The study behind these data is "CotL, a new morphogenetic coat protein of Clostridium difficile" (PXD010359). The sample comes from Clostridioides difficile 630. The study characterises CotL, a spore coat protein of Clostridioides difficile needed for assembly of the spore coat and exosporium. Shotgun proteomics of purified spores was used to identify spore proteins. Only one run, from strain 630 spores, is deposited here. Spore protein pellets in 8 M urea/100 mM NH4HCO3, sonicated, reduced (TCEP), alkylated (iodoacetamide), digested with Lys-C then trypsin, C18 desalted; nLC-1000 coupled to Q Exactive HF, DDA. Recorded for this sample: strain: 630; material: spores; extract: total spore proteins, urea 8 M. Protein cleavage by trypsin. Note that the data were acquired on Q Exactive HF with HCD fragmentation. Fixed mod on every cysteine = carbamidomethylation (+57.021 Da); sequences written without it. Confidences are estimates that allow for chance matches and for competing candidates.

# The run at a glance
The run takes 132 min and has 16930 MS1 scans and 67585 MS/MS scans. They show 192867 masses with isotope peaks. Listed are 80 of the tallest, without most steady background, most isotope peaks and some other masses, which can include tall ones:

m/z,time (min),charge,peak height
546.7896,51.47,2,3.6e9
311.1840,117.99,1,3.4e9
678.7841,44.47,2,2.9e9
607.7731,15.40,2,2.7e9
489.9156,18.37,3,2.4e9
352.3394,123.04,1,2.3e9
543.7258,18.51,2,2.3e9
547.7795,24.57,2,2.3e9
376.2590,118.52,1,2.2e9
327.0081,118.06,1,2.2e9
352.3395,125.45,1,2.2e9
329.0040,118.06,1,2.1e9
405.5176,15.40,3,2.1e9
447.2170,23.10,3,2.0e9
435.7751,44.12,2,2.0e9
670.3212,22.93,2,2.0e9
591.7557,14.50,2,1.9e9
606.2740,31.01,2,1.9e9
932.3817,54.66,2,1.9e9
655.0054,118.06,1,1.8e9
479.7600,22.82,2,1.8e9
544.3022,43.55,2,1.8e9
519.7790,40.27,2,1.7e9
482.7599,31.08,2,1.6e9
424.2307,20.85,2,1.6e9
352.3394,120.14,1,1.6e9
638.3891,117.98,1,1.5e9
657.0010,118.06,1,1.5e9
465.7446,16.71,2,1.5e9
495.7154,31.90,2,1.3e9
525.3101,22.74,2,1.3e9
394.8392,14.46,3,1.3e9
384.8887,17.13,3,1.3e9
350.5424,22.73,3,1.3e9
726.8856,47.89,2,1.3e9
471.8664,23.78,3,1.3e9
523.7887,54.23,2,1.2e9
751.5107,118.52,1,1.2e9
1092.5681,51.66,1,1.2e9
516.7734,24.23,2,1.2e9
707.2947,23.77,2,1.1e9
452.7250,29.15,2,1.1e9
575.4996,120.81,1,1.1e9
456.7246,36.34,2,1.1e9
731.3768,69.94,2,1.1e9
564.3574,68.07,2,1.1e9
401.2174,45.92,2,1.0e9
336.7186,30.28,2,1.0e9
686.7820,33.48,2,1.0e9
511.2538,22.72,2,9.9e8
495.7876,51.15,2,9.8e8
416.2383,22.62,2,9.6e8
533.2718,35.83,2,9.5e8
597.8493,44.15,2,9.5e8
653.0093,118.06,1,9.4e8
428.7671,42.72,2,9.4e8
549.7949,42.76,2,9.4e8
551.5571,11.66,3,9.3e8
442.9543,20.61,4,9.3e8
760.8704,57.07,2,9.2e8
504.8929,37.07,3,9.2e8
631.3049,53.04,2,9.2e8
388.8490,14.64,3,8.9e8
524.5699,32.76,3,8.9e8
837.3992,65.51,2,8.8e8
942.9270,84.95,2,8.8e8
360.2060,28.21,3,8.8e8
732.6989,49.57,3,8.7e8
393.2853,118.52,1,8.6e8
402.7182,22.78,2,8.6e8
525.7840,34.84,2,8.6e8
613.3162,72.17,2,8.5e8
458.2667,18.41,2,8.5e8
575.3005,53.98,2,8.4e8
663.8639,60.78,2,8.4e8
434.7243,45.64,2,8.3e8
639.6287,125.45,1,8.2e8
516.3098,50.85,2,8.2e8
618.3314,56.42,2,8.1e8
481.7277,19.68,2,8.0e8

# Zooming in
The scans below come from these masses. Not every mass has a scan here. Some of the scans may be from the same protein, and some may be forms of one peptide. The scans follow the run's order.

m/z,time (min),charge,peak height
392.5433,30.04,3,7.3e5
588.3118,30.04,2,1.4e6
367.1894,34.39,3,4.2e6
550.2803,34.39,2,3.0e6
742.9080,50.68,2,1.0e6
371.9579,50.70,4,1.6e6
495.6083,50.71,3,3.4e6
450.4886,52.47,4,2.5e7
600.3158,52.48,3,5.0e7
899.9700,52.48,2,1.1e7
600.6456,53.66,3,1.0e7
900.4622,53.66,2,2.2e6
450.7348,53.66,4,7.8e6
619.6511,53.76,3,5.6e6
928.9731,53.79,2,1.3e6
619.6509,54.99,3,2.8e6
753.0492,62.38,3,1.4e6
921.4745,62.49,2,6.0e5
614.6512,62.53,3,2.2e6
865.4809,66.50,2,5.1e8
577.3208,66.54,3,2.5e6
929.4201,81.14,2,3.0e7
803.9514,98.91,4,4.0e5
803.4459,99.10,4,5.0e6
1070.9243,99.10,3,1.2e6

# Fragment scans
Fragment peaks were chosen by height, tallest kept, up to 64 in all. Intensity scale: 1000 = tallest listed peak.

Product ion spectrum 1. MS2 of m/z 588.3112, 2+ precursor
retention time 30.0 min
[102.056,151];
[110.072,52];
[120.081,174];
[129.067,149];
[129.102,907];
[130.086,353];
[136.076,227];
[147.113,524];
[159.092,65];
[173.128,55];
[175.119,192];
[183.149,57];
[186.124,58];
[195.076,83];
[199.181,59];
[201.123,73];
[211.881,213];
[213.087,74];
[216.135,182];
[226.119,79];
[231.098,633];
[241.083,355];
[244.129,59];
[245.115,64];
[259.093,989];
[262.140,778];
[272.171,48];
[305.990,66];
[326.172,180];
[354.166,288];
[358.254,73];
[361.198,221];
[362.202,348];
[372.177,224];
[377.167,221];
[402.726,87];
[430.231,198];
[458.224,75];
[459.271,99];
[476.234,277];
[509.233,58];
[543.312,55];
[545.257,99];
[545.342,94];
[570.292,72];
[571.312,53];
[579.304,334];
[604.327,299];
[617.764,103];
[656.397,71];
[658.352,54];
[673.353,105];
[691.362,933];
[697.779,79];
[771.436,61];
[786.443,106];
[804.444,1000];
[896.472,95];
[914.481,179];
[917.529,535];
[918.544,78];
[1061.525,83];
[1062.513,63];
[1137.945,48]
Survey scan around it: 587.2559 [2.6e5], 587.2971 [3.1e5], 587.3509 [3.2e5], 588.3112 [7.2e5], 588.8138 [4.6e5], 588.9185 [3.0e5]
Assigned peaks:
  147.113 y1+
  262.140 y2+
  377.167 y3+
  476.234 y4+
  604.327 y5+
  691.362 y6+
  804.444 y7+
  402.726 y7++
  917.529 y8+
  459.271 y8++
  259.093 b2+
  372.177 b3+
  914.481 b8+
  129.102 y1-H2O+
  130.086 y1-NH3+
  244.129 y2-H2O+
  245.115 y2-NH3+
  458.224 y4-H2O+
  673.353 y6-H2O+
  786.443 y7-H2O+
  241.083 b2-H2O+
  354.166 b3-H2O+
  896.472 b8-H2O+
  102.056 a1+
  231.098 a2+
  579.304 precursor-H2O++
  173.128 int LS-CO
  201.123 int LS
  216.135 int SK
  430.231 int SKVD
Best hit: EEILSKVDDK (99%)

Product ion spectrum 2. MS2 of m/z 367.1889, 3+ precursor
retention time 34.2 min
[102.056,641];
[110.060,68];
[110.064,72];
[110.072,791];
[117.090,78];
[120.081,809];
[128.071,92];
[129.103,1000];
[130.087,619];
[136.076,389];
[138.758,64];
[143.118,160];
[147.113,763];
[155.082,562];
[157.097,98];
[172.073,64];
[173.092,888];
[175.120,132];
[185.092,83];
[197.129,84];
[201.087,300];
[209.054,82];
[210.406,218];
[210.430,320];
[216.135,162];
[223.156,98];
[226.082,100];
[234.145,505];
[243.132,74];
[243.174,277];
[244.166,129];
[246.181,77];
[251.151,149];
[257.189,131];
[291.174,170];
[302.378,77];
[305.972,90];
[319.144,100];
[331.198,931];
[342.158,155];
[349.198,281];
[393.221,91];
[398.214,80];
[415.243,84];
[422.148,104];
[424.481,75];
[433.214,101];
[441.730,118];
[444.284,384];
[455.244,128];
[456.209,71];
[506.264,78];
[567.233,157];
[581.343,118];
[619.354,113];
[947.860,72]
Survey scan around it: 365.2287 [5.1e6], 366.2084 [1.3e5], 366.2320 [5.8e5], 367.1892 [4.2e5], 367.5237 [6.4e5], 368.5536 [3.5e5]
Assigned peaks:
  147.113 y1+
  234.145 y2+
  331.198 y3+
  444.284 y4+
  581.343 y5+
  291.174 y5++
  393.221 y7++
  201.087 b2+
  129.103 y1-H2O+
  130.087 y1-NH3+
  216.135 y2-H2O+
  157.097 y3-H2O++
  441.730 y8-NH3++
  173.092 a2+
  172.073 int NG
  185.092 int PS
  223.156 int HL-CO
  251.151 int HL
  342.158 int GFH
  455.244 int GFHL
  102.056 imm(E)
  110.072 imm(H)
  120.081 imm(F)
Best hit: AENGFHLPSK (99%)

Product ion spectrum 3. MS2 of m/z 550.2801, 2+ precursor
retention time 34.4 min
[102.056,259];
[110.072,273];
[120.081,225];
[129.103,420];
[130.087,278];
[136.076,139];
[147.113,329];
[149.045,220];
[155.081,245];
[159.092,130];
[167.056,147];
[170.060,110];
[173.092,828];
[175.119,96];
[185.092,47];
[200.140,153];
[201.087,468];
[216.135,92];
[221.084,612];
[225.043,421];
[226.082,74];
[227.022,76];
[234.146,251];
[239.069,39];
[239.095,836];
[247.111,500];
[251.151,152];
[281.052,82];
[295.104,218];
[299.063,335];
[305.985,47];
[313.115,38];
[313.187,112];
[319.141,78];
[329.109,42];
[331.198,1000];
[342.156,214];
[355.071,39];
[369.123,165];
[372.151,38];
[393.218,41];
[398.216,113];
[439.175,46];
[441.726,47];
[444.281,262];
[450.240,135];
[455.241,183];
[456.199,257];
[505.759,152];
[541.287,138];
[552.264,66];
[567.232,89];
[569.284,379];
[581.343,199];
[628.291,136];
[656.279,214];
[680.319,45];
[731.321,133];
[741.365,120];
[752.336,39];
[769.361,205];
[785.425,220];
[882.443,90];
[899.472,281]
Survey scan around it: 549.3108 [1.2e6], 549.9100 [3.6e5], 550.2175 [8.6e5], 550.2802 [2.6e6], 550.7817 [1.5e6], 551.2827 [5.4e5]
The same neutral mass as scan 2, in a different charge state and at about the same time. Shared peaks include scan 2's b2+, y1+, y2+, y3+, y4+, y5+ and y7++.
Assigned peaks:
  147.113 y1+
  234.146 y2+
  331.198 y3+
  444.281 y4+
  581.343 y5+
  785.425 y7+
  393.218 y7++
  899.472 y8+
  450.240 y8++
  201.087 b2+
  372.151 b4+
  656.279 b6+
  769.361 b7+
  129.103 y1-H2O+
  130.087 y1-NH3+
  216.135 y2-H2O+
  313.187 y3-H2O+
  882.443 y8-NH3+
  441.726 y8-NH3++
  505.759 y9-H2O++
  752.336 b7-NH3+
  173.092 a2+
  741.365 a7+
  185.092 int PS
  251.151 int HL
  319.141 int NGF
  342.156 int GFH
  398.216 int FHL
  455.241 int GFHL
  456.199 int NGFH
  102.056 imm(E)
  110.072 imm(H)
  120.081 imm(F)
Best hit: AENGFHLPSK (99%)

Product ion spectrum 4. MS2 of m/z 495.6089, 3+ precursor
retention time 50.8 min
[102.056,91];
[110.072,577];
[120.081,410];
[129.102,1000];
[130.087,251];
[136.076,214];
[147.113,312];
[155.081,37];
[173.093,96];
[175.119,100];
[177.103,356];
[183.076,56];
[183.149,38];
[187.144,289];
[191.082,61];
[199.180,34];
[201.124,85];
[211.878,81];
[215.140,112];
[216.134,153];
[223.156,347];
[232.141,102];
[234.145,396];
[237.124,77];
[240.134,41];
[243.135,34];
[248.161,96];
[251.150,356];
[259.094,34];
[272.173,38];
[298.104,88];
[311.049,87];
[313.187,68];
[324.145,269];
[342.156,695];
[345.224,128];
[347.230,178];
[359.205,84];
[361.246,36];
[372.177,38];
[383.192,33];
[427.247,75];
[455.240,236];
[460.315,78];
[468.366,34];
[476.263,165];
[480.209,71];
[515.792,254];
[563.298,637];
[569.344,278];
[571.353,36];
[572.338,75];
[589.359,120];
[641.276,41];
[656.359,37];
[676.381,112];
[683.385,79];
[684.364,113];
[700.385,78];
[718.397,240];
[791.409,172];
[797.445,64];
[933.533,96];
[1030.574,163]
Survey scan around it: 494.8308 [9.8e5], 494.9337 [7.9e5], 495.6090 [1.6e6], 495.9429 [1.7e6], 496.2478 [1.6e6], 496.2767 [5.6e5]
Assigned peaks:
  147.113 y1+
  234.145 y2+
  347.230 y3+
  460.315 y4+
  589.359 y5+
  718.397 y6+
  933.533 y8+
  1030.574 y9+
  515.792 y9++
  572.338 y10++
  342.156 b3+
  455.240 b4+
  129.102 y1-H2O+
  130.087 y1-NH3+
  216.134 y2-H2O+
  571.353 y5-H2O+
  700.385 y6-H2O+
  324.145 b3-H2O+
  177.103 a2+
  427.247 a4+
  201.124 int LS
  215.140 int EI-CO
  223.156 int HL-CO
  243.135 int EI
  251.150 int HL
  259.094 int EE
  313.187 int PSK
  372.177 int EEI
  102.056 imm(E)
  110.072 imm(H)
  120.081 imm(F)
Best hit: GFHLPSKEEILSK (99%)

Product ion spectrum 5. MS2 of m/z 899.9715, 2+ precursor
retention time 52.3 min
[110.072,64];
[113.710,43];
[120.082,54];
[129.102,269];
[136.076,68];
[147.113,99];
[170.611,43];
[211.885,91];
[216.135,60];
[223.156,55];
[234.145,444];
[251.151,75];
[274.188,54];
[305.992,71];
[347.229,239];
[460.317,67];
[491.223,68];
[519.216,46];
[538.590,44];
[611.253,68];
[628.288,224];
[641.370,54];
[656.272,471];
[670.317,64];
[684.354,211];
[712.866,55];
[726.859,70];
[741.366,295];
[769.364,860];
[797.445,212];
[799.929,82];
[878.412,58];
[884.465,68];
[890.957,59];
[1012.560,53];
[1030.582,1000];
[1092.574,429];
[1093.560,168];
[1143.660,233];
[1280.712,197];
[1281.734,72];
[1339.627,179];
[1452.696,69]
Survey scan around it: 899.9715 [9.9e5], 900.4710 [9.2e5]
Compared with scan 4, this peptide measures about 314.12 Da heavier. The peaks in common include scan 4's y1+, y2+, y3+, y4+ and y9+. Moved by the same mass: scan 4's b3+ to 656.272 (b6+ here), b4+ to 769.364 (b7+ here).
Assigned peaks:
  147.113 y1+
  234.145 y2+
  347.229 y3+
  460.317 y4+
  1030.582 y9+
  1143.660 y10+
  1280.712 y11+
  799.929 y14++
  519.216 b5+
  656.272 b6+
  769.364 b7+
  1339.627 b12+
  670.317 b12++
  1452.696 b13+
  726.859 b13++
  129.102 y1-H2O+
  216.135 y2-H2O+
  1012.560 y9-H2O+
  491.223 a5+
  628.288 a6+
  741.366 a7+
  890.957 precursor-H2O++
  223.156 int HL-CO
  251.151 int HL
  684.354 int PSKEEI
  110.072 imm(H)
  120.082 imm(F)
Best hit: AENGFHLPSKEEILSK (99%)

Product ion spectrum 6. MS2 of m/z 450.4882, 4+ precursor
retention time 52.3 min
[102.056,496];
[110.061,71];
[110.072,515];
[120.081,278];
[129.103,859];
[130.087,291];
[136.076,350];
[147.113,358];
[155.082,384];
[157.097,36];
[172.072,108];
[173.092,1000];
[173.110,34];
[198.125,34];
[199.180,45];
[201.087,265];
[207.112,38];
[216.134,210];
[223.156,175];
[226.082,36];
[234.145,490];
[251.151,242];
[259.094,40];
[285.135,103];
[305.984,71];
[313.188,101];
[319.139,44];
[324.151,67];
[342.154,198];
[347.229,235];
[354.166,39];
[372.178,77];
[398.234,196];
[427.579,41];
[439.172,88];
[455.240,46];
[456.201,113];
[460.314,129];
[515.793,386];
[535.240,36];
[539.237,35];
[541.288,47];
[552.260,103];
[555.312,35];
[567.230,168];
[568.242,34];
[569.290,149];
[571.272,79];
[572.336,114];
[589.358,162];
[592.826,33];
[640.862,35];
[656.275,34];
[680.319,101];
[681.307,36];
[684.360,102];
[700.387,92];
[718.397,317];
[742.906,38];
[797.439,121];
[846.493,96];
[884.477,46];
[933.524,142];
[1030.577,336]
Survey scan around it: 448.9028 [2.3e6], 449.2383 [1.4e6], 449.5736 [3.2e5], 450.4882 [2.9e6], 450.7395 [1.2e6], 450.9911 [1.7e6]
The same neutral mass as scan 5, in a different charge state and at about the same time. Recurring here: that scan's b6+, y1+, y2+, y3+, y4+ and y9+.
Assigned peaks:
  147.113 y1+
  234.145 y2+
  347.229 y3+
  460.314 y4+
  589.358 y5+
  718.397 y6+
  846.493 y7+
  933.524 y8+
  1030.577 y9+
  515.793 y9++
  572.336 y10++
  640.862 y11++
  427.579 y11+++
  742.906 y13++
  201.087 b2+
  656.275 b6+
  129.103 y1-H2O+
  130.087 y1-NH3+
  216.134 y2-H2O+
  700.387 y6-H2O+
  173.092 a2+
  172.072 int NG
  223.156 int HL-CO
  251.151 int HL
  259.094 int EE
  285.135 int FH
  313.188 int PSK
  319.139 int NGF
  342.154 int GFH
  354.166 int EEI-H2O
  372.178 int EEI
  455.240 int GFHL
  456.201 int NGFH
  571.272 int PSKEE
  684.360 int PSKEEI
  102.056 imm(E)
  110.072 imm(H)
  120.081 imm(F)
Best hit: AENGFHLPSKEEILSK (99%)

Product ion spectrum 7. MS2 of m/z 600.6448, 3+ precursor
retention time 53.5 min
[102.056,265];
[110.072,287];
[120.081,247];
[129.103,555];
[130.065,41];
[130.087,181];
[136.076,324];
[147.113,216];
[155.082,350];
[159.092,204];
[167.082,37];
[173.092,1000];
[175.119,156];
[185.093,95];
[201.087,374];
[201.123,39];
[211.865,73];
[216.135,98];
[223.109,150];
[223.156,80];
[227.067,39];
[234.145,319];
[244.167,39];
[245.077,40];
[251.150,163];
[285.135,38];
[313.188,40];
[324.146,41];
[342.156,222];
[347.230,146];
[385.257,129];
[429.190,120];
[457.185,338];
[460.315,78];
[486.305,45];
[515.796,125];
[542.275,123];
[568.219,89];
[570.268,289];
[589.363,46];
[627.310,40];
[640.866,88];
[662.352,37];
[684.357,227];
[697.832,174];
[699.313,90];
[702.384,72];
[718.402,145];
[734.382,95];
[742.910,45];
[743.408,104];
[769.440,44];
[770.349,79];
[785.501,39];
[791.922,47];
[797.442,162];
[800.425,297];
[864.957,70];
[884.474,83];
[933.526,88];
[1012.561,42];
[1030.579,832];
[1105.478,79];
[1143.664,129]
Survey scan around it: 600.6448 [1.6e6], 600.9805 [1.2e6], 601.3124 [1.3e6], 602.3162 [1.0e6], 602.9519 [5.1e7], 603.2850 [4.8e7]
Relative to scan 5, this peptide measures about 0.98 Da heavier. Shared peaks include scan 5's y1+, y2+, y3+, y4+, y9+ and y10+. Shifted by that mass, divided by the ion's charge: scan 5's b7+ to 770.349, y14++ to 800.425.
Assigned peaks:
  147.113 y1+
  234.145 y2+
  347.230 y3+
  460.315 y4+
  589.363 y5+
  718.402 y6+
  933.526 y8+
  1030.579 y9+
  515.796 y9++
  1143.664 y10+
  640.866 y11++
  742.910 y13++
  800.425 y14++
  201.087 b2+
  770.349 b7+
  129.103 y1-H2O+
  130.087 y1-NH3+
  216.135 y2-H2O+
  1012.561 y9-H2O+
  173.092 a2+
  167.082 int PS-H2O
  185.093 int PS
  201.123 int LS
  223.156 int HL-CO
  227.067 int EN[Deamidated]-H2O
  245.077 int EN[Deamidated]
  251.150 int HL
  285.135 int FH
  313.188 int PSK
  342.156 int GFH
  457.185 int N[Deamidated]GFH
  684.357 int PSKEEI
  102.056 imm(E)
  110.072 imm(H)
  120.081 imm(F)
Best hit: AEN[Deamidated]GFHLPSKEEILSK (95%)

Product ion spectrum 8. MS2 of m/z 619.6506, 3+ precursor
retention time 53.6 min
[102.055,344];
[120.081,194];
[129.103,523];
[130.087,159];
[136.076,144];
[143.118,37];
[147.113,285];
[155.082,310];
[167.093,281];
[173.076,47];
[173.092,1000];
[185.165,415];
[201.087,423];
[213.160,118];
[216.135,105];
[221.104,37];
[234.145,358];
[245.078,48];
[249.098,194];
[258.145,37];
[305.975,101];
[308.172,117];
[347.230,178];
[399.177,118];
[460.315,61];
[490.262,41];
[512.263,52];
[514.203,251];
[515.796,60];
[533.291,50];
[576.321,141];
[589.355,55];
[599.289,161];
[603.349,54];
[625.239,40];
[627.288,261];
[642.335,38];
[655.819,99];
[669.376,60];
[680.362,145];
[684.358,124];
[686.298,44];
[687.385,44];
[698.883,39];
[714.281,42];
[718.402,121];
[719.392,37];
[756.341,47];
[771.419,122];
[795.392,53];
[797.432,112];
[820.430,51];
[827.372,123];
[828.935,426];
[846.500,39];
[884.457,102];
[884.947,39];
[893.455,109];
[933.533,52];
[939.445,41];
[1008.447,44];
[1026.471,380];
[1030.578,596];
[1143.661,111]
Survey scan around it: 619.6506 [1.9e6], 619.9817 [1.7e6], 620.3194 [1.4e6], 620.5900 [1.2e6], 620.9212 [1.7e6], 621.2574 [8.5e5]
Assigned peaks: no assignments
Best hit: unassigned

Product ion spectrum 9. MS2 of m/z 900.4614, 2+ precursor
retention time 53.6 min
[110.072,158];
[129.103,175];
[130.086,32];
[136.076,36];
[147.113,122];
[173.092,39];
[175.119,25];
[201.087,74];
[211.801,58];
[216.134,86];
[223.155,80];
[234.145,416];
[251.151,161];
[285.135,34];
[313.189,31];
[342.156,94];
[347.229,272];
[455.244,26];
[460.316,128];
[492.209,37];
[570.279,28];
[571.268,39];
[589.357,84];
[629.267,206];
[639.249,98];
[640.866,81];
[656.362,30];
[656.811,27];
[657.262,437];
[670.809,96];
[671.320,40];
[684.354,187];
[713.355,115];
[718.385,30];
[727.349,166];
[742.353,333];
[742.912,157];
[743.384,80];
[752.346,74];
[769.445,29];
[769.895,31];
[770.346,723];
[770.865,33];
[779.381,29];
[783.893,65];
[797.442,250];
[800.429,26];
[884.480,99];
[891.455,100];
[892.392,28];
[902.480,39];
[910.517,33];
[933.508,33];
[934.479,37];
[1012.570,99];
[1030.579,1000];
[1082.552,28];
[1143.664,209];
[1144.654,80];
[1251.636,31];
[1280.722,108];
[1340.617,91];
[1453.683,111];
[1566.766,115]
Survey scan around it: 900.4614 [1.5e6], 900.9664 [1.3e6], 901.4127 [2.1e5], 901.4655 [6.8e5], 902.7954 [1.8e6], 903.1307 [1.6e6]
Same neutral mass as scan 7, in a different charge state and at about the same time. The peaks in common include scan 7's y3+, y4+, y5+, y9+, y10+, y11++, y13++ and y14++.
Assigned peaks:
  147.113 y1+
  234.145 y2+
  347.229 y3+
  460.316 y4+
  589.357 y5+
  1030.579 y9+
  1143.664 y10+
  1280.722 y11+
  640.866 y11++
  742.912 y13++
  800.429 y14++
  201.087 b2+
  657.262 b6+
  770.346 b7+
  1340.617 b12+
  670.809 b12++
  1453.683 b13+
  727.349 b13++
  1566.766 b14+
  783.893 b14++
  129.103 y1-H2O+
  130.086 y1-NH3+
  216.134 y2-H2O+
  1012.570 y9-H2O+
  639.249 b6-H2O+
  173.092 a2+
  629.267 a6+
  742.353 a7+
  891.455 precursor-H2O++
  223.155 int HL-CO
  251.151 int HL
  285.135 int FH
  313.189 int PSK
  342.156 int GFH
  455.244 int GFHL
  571.268 int PSKEE
  684.354 int PSKEEI
  110.072 imm(H)
Best hit: AEN[Deamidated]GFHLPSKEEILSK (99%)

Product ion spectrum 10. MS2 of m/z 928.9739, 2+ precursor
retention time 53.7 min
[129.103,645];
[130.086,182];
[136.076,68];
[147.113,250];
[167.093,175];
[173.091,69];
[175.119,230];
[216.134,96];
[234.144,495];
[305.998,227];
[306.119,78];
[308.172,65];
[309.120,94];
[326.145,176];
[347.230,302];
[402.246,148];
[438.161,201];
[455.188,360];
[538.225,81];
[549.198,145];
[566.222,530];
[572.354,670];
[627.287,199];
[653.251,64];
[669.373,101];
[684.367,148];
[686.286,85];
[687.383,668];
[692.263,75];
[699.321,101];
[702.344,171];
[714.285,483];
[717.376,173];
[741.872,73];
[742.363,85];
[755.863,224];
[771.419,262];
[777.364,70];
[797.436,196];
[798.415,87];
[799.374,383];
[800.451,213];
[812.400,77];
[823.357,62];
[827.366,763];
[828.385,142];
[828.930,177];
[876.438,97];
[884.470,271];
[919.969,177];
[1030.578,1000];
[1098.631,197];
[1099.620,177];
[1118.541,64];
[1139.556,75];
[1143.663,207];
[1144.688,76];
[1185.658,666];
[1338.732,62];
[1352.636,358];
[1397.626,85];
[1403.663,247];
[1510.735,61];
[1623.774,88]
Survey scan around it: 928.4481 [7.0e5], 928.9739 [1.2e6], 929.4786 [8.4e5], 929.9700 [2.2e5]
Assigned peaks: no assignments
Best hit: no reliable match

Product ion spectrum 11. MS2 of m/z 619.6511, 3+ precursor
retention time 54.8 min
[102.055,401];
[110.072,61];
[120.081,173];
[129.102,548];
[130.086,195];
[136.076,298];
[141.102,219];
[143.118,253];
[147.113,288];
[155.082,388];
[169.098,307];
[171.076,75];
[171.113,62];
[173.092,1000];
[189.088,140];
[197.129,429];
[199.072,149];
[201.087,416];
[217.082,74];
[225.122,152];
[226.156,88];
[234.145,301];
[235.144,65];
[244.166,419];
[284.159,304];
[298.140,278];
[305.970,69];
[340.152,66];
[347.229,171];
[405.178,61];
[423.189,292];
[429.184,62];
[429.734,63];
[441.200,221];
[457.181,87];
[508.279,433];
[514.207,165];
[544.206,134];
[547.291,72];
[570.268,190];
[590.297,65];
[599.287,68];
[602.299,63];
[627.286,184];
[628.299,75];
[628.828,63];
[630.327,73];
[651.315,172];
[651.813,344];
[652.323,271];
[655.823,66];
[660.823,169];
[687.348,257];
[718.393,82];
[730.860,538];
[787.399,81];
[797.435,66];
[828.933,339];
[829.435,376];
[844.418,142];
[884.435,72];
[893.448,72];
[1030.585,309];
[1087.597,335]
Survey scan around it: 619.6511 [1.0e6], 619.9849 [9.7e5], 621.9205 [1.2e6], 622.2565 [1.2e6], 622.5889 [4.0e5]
Assigned peaks: no assignments
Best hit: no confident match

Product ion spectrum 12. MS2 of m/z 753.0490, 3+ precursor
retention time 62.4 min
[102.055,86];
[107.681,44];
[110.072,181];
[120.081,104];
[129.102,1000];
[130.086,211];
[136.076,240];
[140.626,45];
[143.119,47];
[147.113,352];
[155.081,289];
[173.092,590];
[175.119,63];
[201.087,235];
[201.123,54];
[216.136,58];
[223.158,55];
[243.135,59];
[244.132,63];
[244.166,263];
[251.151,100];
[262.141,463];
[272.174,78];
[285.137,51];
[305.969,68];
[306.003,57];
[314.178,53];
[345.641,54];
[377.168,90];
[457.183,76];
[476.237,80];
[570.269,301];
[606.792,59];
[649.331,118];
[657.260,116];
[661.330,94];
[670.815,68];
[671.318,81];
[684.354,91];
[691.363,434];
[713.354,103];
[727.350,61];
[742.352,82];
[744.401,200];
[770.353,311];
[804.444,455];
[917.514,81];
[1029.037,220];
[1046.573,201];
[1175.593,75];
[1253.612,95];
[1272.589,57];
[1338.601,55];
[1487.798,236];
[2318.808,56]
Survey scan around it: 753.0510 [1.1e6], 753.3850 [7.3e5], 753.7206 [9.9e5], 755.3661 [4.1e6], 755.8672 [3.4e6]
Against scan 7, this peptide measures about 457.21 Da heavier. Shared peaks include scan 7's b2+, b7+ and y1+. Shifted by that mass: that scan's y2+ to 691.363 (y6+ here), y3+ to 804.444 (y7+ here), y4+ to 917.514 (y8+ here), y5+ to 1046.573 (y9+ here), y6+ to 1175.593 (y10+ here).
Assigned peaks:
  147.113 y1+
  262.141 y2+
  377.168 y3+
  476.237 y4+
  691.363 y6+
  804.444 y7+
  917.514 y8+
  1046.573 y9+
  1175.593 y10+
  1487.798 y13+
  744.401 y13++
  1029.037 y18++
  201.087 b2+
  657.260 b6+
  770.353 b7+
  670.815 b12++
  727.350 b13++
  129.102 y1-H2O+
  130.086 y1-NH3+
  244.132 y2-H2O+
  173.092 a2+
  742.352 a7+
  201.123 int LS
  216.136 int SK
  223.158 int HL-CO
  243.135 int EI
  251.151 int HL
  285.137 int FH
  457.183 int N[Deamidated]GFH
  684.354 int PSKEEI
  102.055 imm(E)
  110.072 imm(H)
  120.081 imm(F)
  671.318 b12++ M+1
Best hit: AEN[Deamidated]GFHLPSKEEILSKVDDK (95%)

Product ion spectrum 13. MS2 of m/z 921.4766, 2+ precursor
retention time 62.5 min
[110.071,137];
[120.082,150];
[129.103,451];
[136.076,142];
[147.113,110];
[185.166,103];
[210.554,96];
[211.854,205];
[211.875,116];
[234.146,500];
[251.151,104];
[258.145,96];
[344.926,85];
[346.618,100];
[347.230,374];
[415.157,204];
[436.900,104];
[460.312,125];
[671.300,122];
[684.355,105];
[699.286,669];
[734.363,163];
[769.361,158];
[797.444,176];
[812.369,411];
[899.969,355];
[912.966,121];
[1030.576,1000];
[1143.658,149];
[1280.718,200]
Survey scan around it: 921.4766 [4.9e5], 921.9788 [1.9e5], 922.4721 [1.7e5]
Against scan 5, this peptide measures about 43.01 Da heavier. Shared peaks include scan 5's y1+, y2+, y3+, y4+, y9+, y10+ and y11+. Shifted by that mass: scan 5's b6+ to 699.286, b7+ to 812.369.
Assigned peaks:
  147.113 y1+
  234.146 y2+
  347.230 y3+
  460.312 y4+
  1030.576 y9+
  1143.658 y10+
  1280.718 y11+
  415.157 b4+
  699.286 b6+
  812.369 b7+
  129.103 y1-H2O+
  912.966 precursor-NH3++
  251.151 int HL
  258.145 int KE
  684.355 int PSKEEI
  110.071 imm(H)
  120.082 imm(F)
Best hit: [Carbamyl]-AENGFHLPSKEEILSK (85%); or something else (15%)

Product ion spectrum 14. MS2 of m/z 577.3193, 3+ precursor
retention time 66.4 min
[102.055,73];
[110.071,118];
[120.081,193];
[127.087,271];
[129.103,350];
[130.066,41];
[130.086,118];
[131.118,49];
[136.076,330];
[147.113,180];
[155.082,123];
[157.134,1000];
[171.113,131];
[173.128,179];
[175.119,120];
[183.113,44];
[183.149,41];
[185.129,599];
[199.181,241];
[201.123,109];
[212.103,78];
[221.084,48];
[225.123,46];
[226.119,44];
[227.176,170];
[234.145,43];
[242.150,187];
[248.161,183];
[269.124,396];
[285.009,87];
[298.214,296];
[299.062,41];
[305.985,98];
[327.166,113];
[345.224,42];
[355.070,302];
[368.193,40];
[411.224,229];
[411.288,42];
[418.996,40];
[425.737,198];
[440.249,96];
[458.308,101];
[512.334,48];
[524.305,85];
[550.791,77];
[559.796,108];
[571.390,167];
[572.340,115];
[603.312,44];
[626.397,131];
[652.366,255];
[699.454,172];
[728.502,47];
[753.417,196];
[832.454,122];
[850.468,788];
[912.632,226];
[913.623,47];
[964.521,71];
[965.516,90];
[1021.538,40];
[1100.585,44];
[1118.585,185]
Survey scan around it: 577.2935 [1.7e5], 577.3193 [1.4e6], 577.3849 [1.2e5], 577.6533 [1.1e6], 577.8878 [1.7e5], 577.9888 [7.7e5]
Assigned peaks:
  147.113 y1+
  248.161 y2+
  411.224 y3+
  524.305 y4+
  652.366 y6+
  753.417 y7+
  850.468 y8+
  425.737 y8++
  1021.538 y10+
  1118.585 y11+
  559.796 y11++
  185.129 b2+
  298.214 b3+
  129.103 y1-H2O+
  130.086 y1-NH3+
  832.454 y8-H2O+
  550.791 y11-H2O++
  157.134 a2+
  127.087 int PG-CO
  155.082 int PG
  173.128 int LS-CO
  183.113 int LS-H2O
  199.181 int II-CO
  201.123 int LS
  212.103 int NP
  227.176 int II
  242.150 int GAI
  269.124 int NPG
  327.166 int PTGA
  440.249 int PTGAI
  603.312 int PTGAIY
  136.076 imm(Y)
Best hit: AIILSNPGNPTGAIYTK (99%)

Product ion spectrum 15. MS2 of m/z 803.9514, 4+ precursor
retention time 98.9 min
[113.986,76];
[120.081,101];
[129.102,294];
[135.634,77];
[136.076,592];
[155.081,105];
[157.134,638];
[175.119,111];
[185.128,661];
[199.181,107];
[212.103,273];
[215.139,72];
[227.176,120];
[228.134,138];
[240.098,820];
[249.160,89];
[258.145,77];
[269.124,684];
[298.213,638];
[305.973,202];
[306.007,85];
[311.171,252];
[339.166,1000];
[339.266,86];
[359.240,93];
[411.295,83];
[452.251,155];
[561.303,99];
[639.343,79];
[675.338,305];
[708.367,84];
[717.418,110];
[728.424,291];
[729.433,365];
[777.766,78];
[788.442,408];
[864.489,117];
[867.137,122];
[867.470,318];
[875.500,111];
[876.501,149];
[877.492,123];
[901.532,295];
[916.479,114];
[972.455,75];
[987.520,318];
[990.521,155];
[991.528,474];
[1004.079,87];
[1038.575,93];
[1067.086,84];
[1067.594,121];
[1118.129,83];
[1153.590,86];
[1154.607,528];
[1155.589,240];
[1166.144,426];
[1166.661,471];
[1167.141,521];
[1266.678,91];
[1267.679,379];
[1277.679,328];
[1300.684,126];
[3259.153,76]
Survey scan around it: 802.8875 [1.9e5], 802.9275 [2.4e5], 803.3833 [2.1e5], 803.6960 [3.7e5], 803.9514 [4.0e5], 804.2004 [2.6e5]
Assigned peaks:
  717.418 y6+
  788.442 y7+
  901.532 y8+
  1038.575 y18++
  1067.086 y19++
  1166.144 y21++
  777.766 y21+++
  867.137 y24+++
  185.128 b2+
  298.213 b3+
  411.295 b4+
  129.102 y1-H2O+
  258.145 y2-H2O+
  157.134 a2+
  269.124 int NPG
  136.076 imm(Y)
  867.470 y24+++ M+1
  1067.594 y19++ M+1
Best hit: AIILSNPGNPTGAIYTKEELNILAEIAKEK as its M+2 isotope (75%); or AIILSNPGN[Deamidated]PTGAIYTKEELNILAEIAKEK as its M+1 isotope (10%); or something else (15%)
A deamidated peptide is hard to tell from a heavier isotope of the unmodified one.

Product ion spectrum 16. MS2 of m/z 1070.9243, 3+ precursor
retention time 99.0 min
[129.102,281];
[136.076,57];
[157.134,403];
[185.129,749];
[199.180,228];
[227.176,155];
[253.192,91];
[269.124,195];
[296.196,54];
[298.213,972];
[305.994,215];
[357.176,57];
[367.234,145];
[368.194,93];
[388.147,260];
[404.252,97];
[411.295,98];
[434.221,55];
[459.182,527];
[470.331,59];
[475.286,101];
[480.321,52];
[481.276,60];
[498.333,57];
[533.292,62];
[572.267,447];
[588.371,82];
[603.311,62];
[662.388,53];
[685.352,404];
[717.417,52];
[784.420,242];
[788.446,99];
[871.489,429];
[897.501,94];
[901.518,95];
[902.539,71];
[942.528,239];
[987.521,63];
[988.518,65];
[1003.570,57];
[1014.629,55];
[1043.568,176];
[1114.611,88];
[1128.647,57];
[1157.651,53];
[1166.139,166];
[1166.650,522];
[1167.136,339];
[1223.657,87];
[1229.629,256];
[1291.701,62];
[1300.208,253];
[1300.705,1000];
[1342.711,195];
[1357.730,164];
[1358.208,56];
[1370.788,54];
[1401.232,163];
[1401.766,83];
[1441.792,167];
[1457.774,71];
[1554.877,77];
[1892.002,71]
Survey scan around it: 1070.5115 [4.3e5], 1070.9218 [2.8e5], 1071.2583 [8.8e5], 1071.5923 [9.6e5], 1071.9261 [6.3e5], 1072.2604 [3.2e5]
Compared with scan 14, the neutral mass is about 1480.81 Da heavier. Recurring here: that scan's b2+ and b3+. Shifted by that mass, divided by the ion's charge: that scan's y3+ to 1892.002 (y16+ here), y8++ to 1166.139 (y21++ here), y11++ to 1300.208 (y24++ here).
Assigned peaks:
  404.252 y3+
  475.286 y4+
  588.371 y5+
  717.417 y6+
  788.446 y7+
  901.518 y8+
  1014.629 y9+
  1128.647 y10+
  1370.788 y12+
  1892.002 y16+
  1166.139 y21++
  1300.208 y24++
  185.129 b2+
  298.213 b3+
  411.295 b4+
  498.333 b5+
  129.102 y1-H2O+
  1157.651 y21-NH3++
  1291.701 y24-NH3++
  480.321 b5-H2O+
  157.134 a2+
  470.331 a5+
  269.124 int NPG
  357.176 int ELN
  603.311 int PTGAIY
  136.076 imm(Y)
Best hit: AIILSNPGNPTGAIYTKEELNILAEIAKEK (99%)

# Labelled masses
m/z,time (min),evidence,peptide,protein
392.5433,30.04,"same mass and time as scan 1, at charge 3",EEILSKVDDK,aspB
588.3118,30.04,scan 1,EEILSKVDDK,aspB
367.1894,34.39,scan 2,AENGFHLPSK,aspB
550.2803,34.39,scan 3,AENGFHLPSK,aspB
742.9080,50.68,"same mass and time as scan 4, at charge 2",GFHLPSKEEILSK,aspB
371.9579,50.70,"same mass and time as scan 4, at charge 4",GFHLPSKEEILSK,aspB
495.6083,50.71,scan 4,GFHLPSKEEILSK,aspB
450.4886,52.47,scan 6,AENGFHLPSKEEILSK,aspB
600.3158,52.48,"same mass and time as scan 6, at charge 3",AENGFHLPSKEEILSK,aspB
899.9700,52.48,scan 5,AENGFHLPSKEEILSK,aspB
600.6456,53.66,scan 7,AEN[Deamidated]GFHLPSKEEILSK,aspB
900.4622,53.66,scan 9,AEN[Deamidated]GFHLPSKEEILSK,aspB
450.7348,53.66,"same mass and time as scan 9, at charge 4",AEN[Deamidated]GFHLPSKEEILSK,aspB
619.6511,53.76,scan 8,unknown,-
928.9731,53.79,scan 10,unknown,-
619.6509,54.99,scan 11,unknown,-
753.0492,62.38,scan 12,AEN[Deamidated]GFHLPSKEEILSKVDDK,aspB
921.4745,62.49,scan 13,[Carbamyl]-AENGFHLPSKEEILSK,aspB
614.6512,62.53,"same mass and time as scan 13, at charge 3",[Carbamyl]-AENGFHLPSKEEILSK,aspB
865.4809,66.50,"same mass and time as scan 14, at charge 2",AIILSNPGNPTGAIYTK,aspB
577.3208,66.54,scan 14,AIILSNPGNPTGAIYTK,aspB
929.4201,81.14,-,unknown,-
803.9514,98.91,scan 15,AIILSNPGNPTGAIYTKEELNILAEIAKEK as its M+2 isotope (uncertain),aspB
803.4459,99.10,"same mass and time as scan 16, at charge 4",AIILSNPGNPTGAIYTKEELNILAEIAKEK,aspB
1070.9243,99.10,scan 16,AIILSNPGNPTGAIYTKEELNILAEIAKEK,aspB

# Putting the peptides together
- Scans 1, 2, 3, 4, 5, 6, 7, 9, 12, 13, 14, 15 and 16: 7 peptides of Aminotransferase (aspB, Q18BK6). These scans cover residues 143-162 and 165-194 of its 398 residues.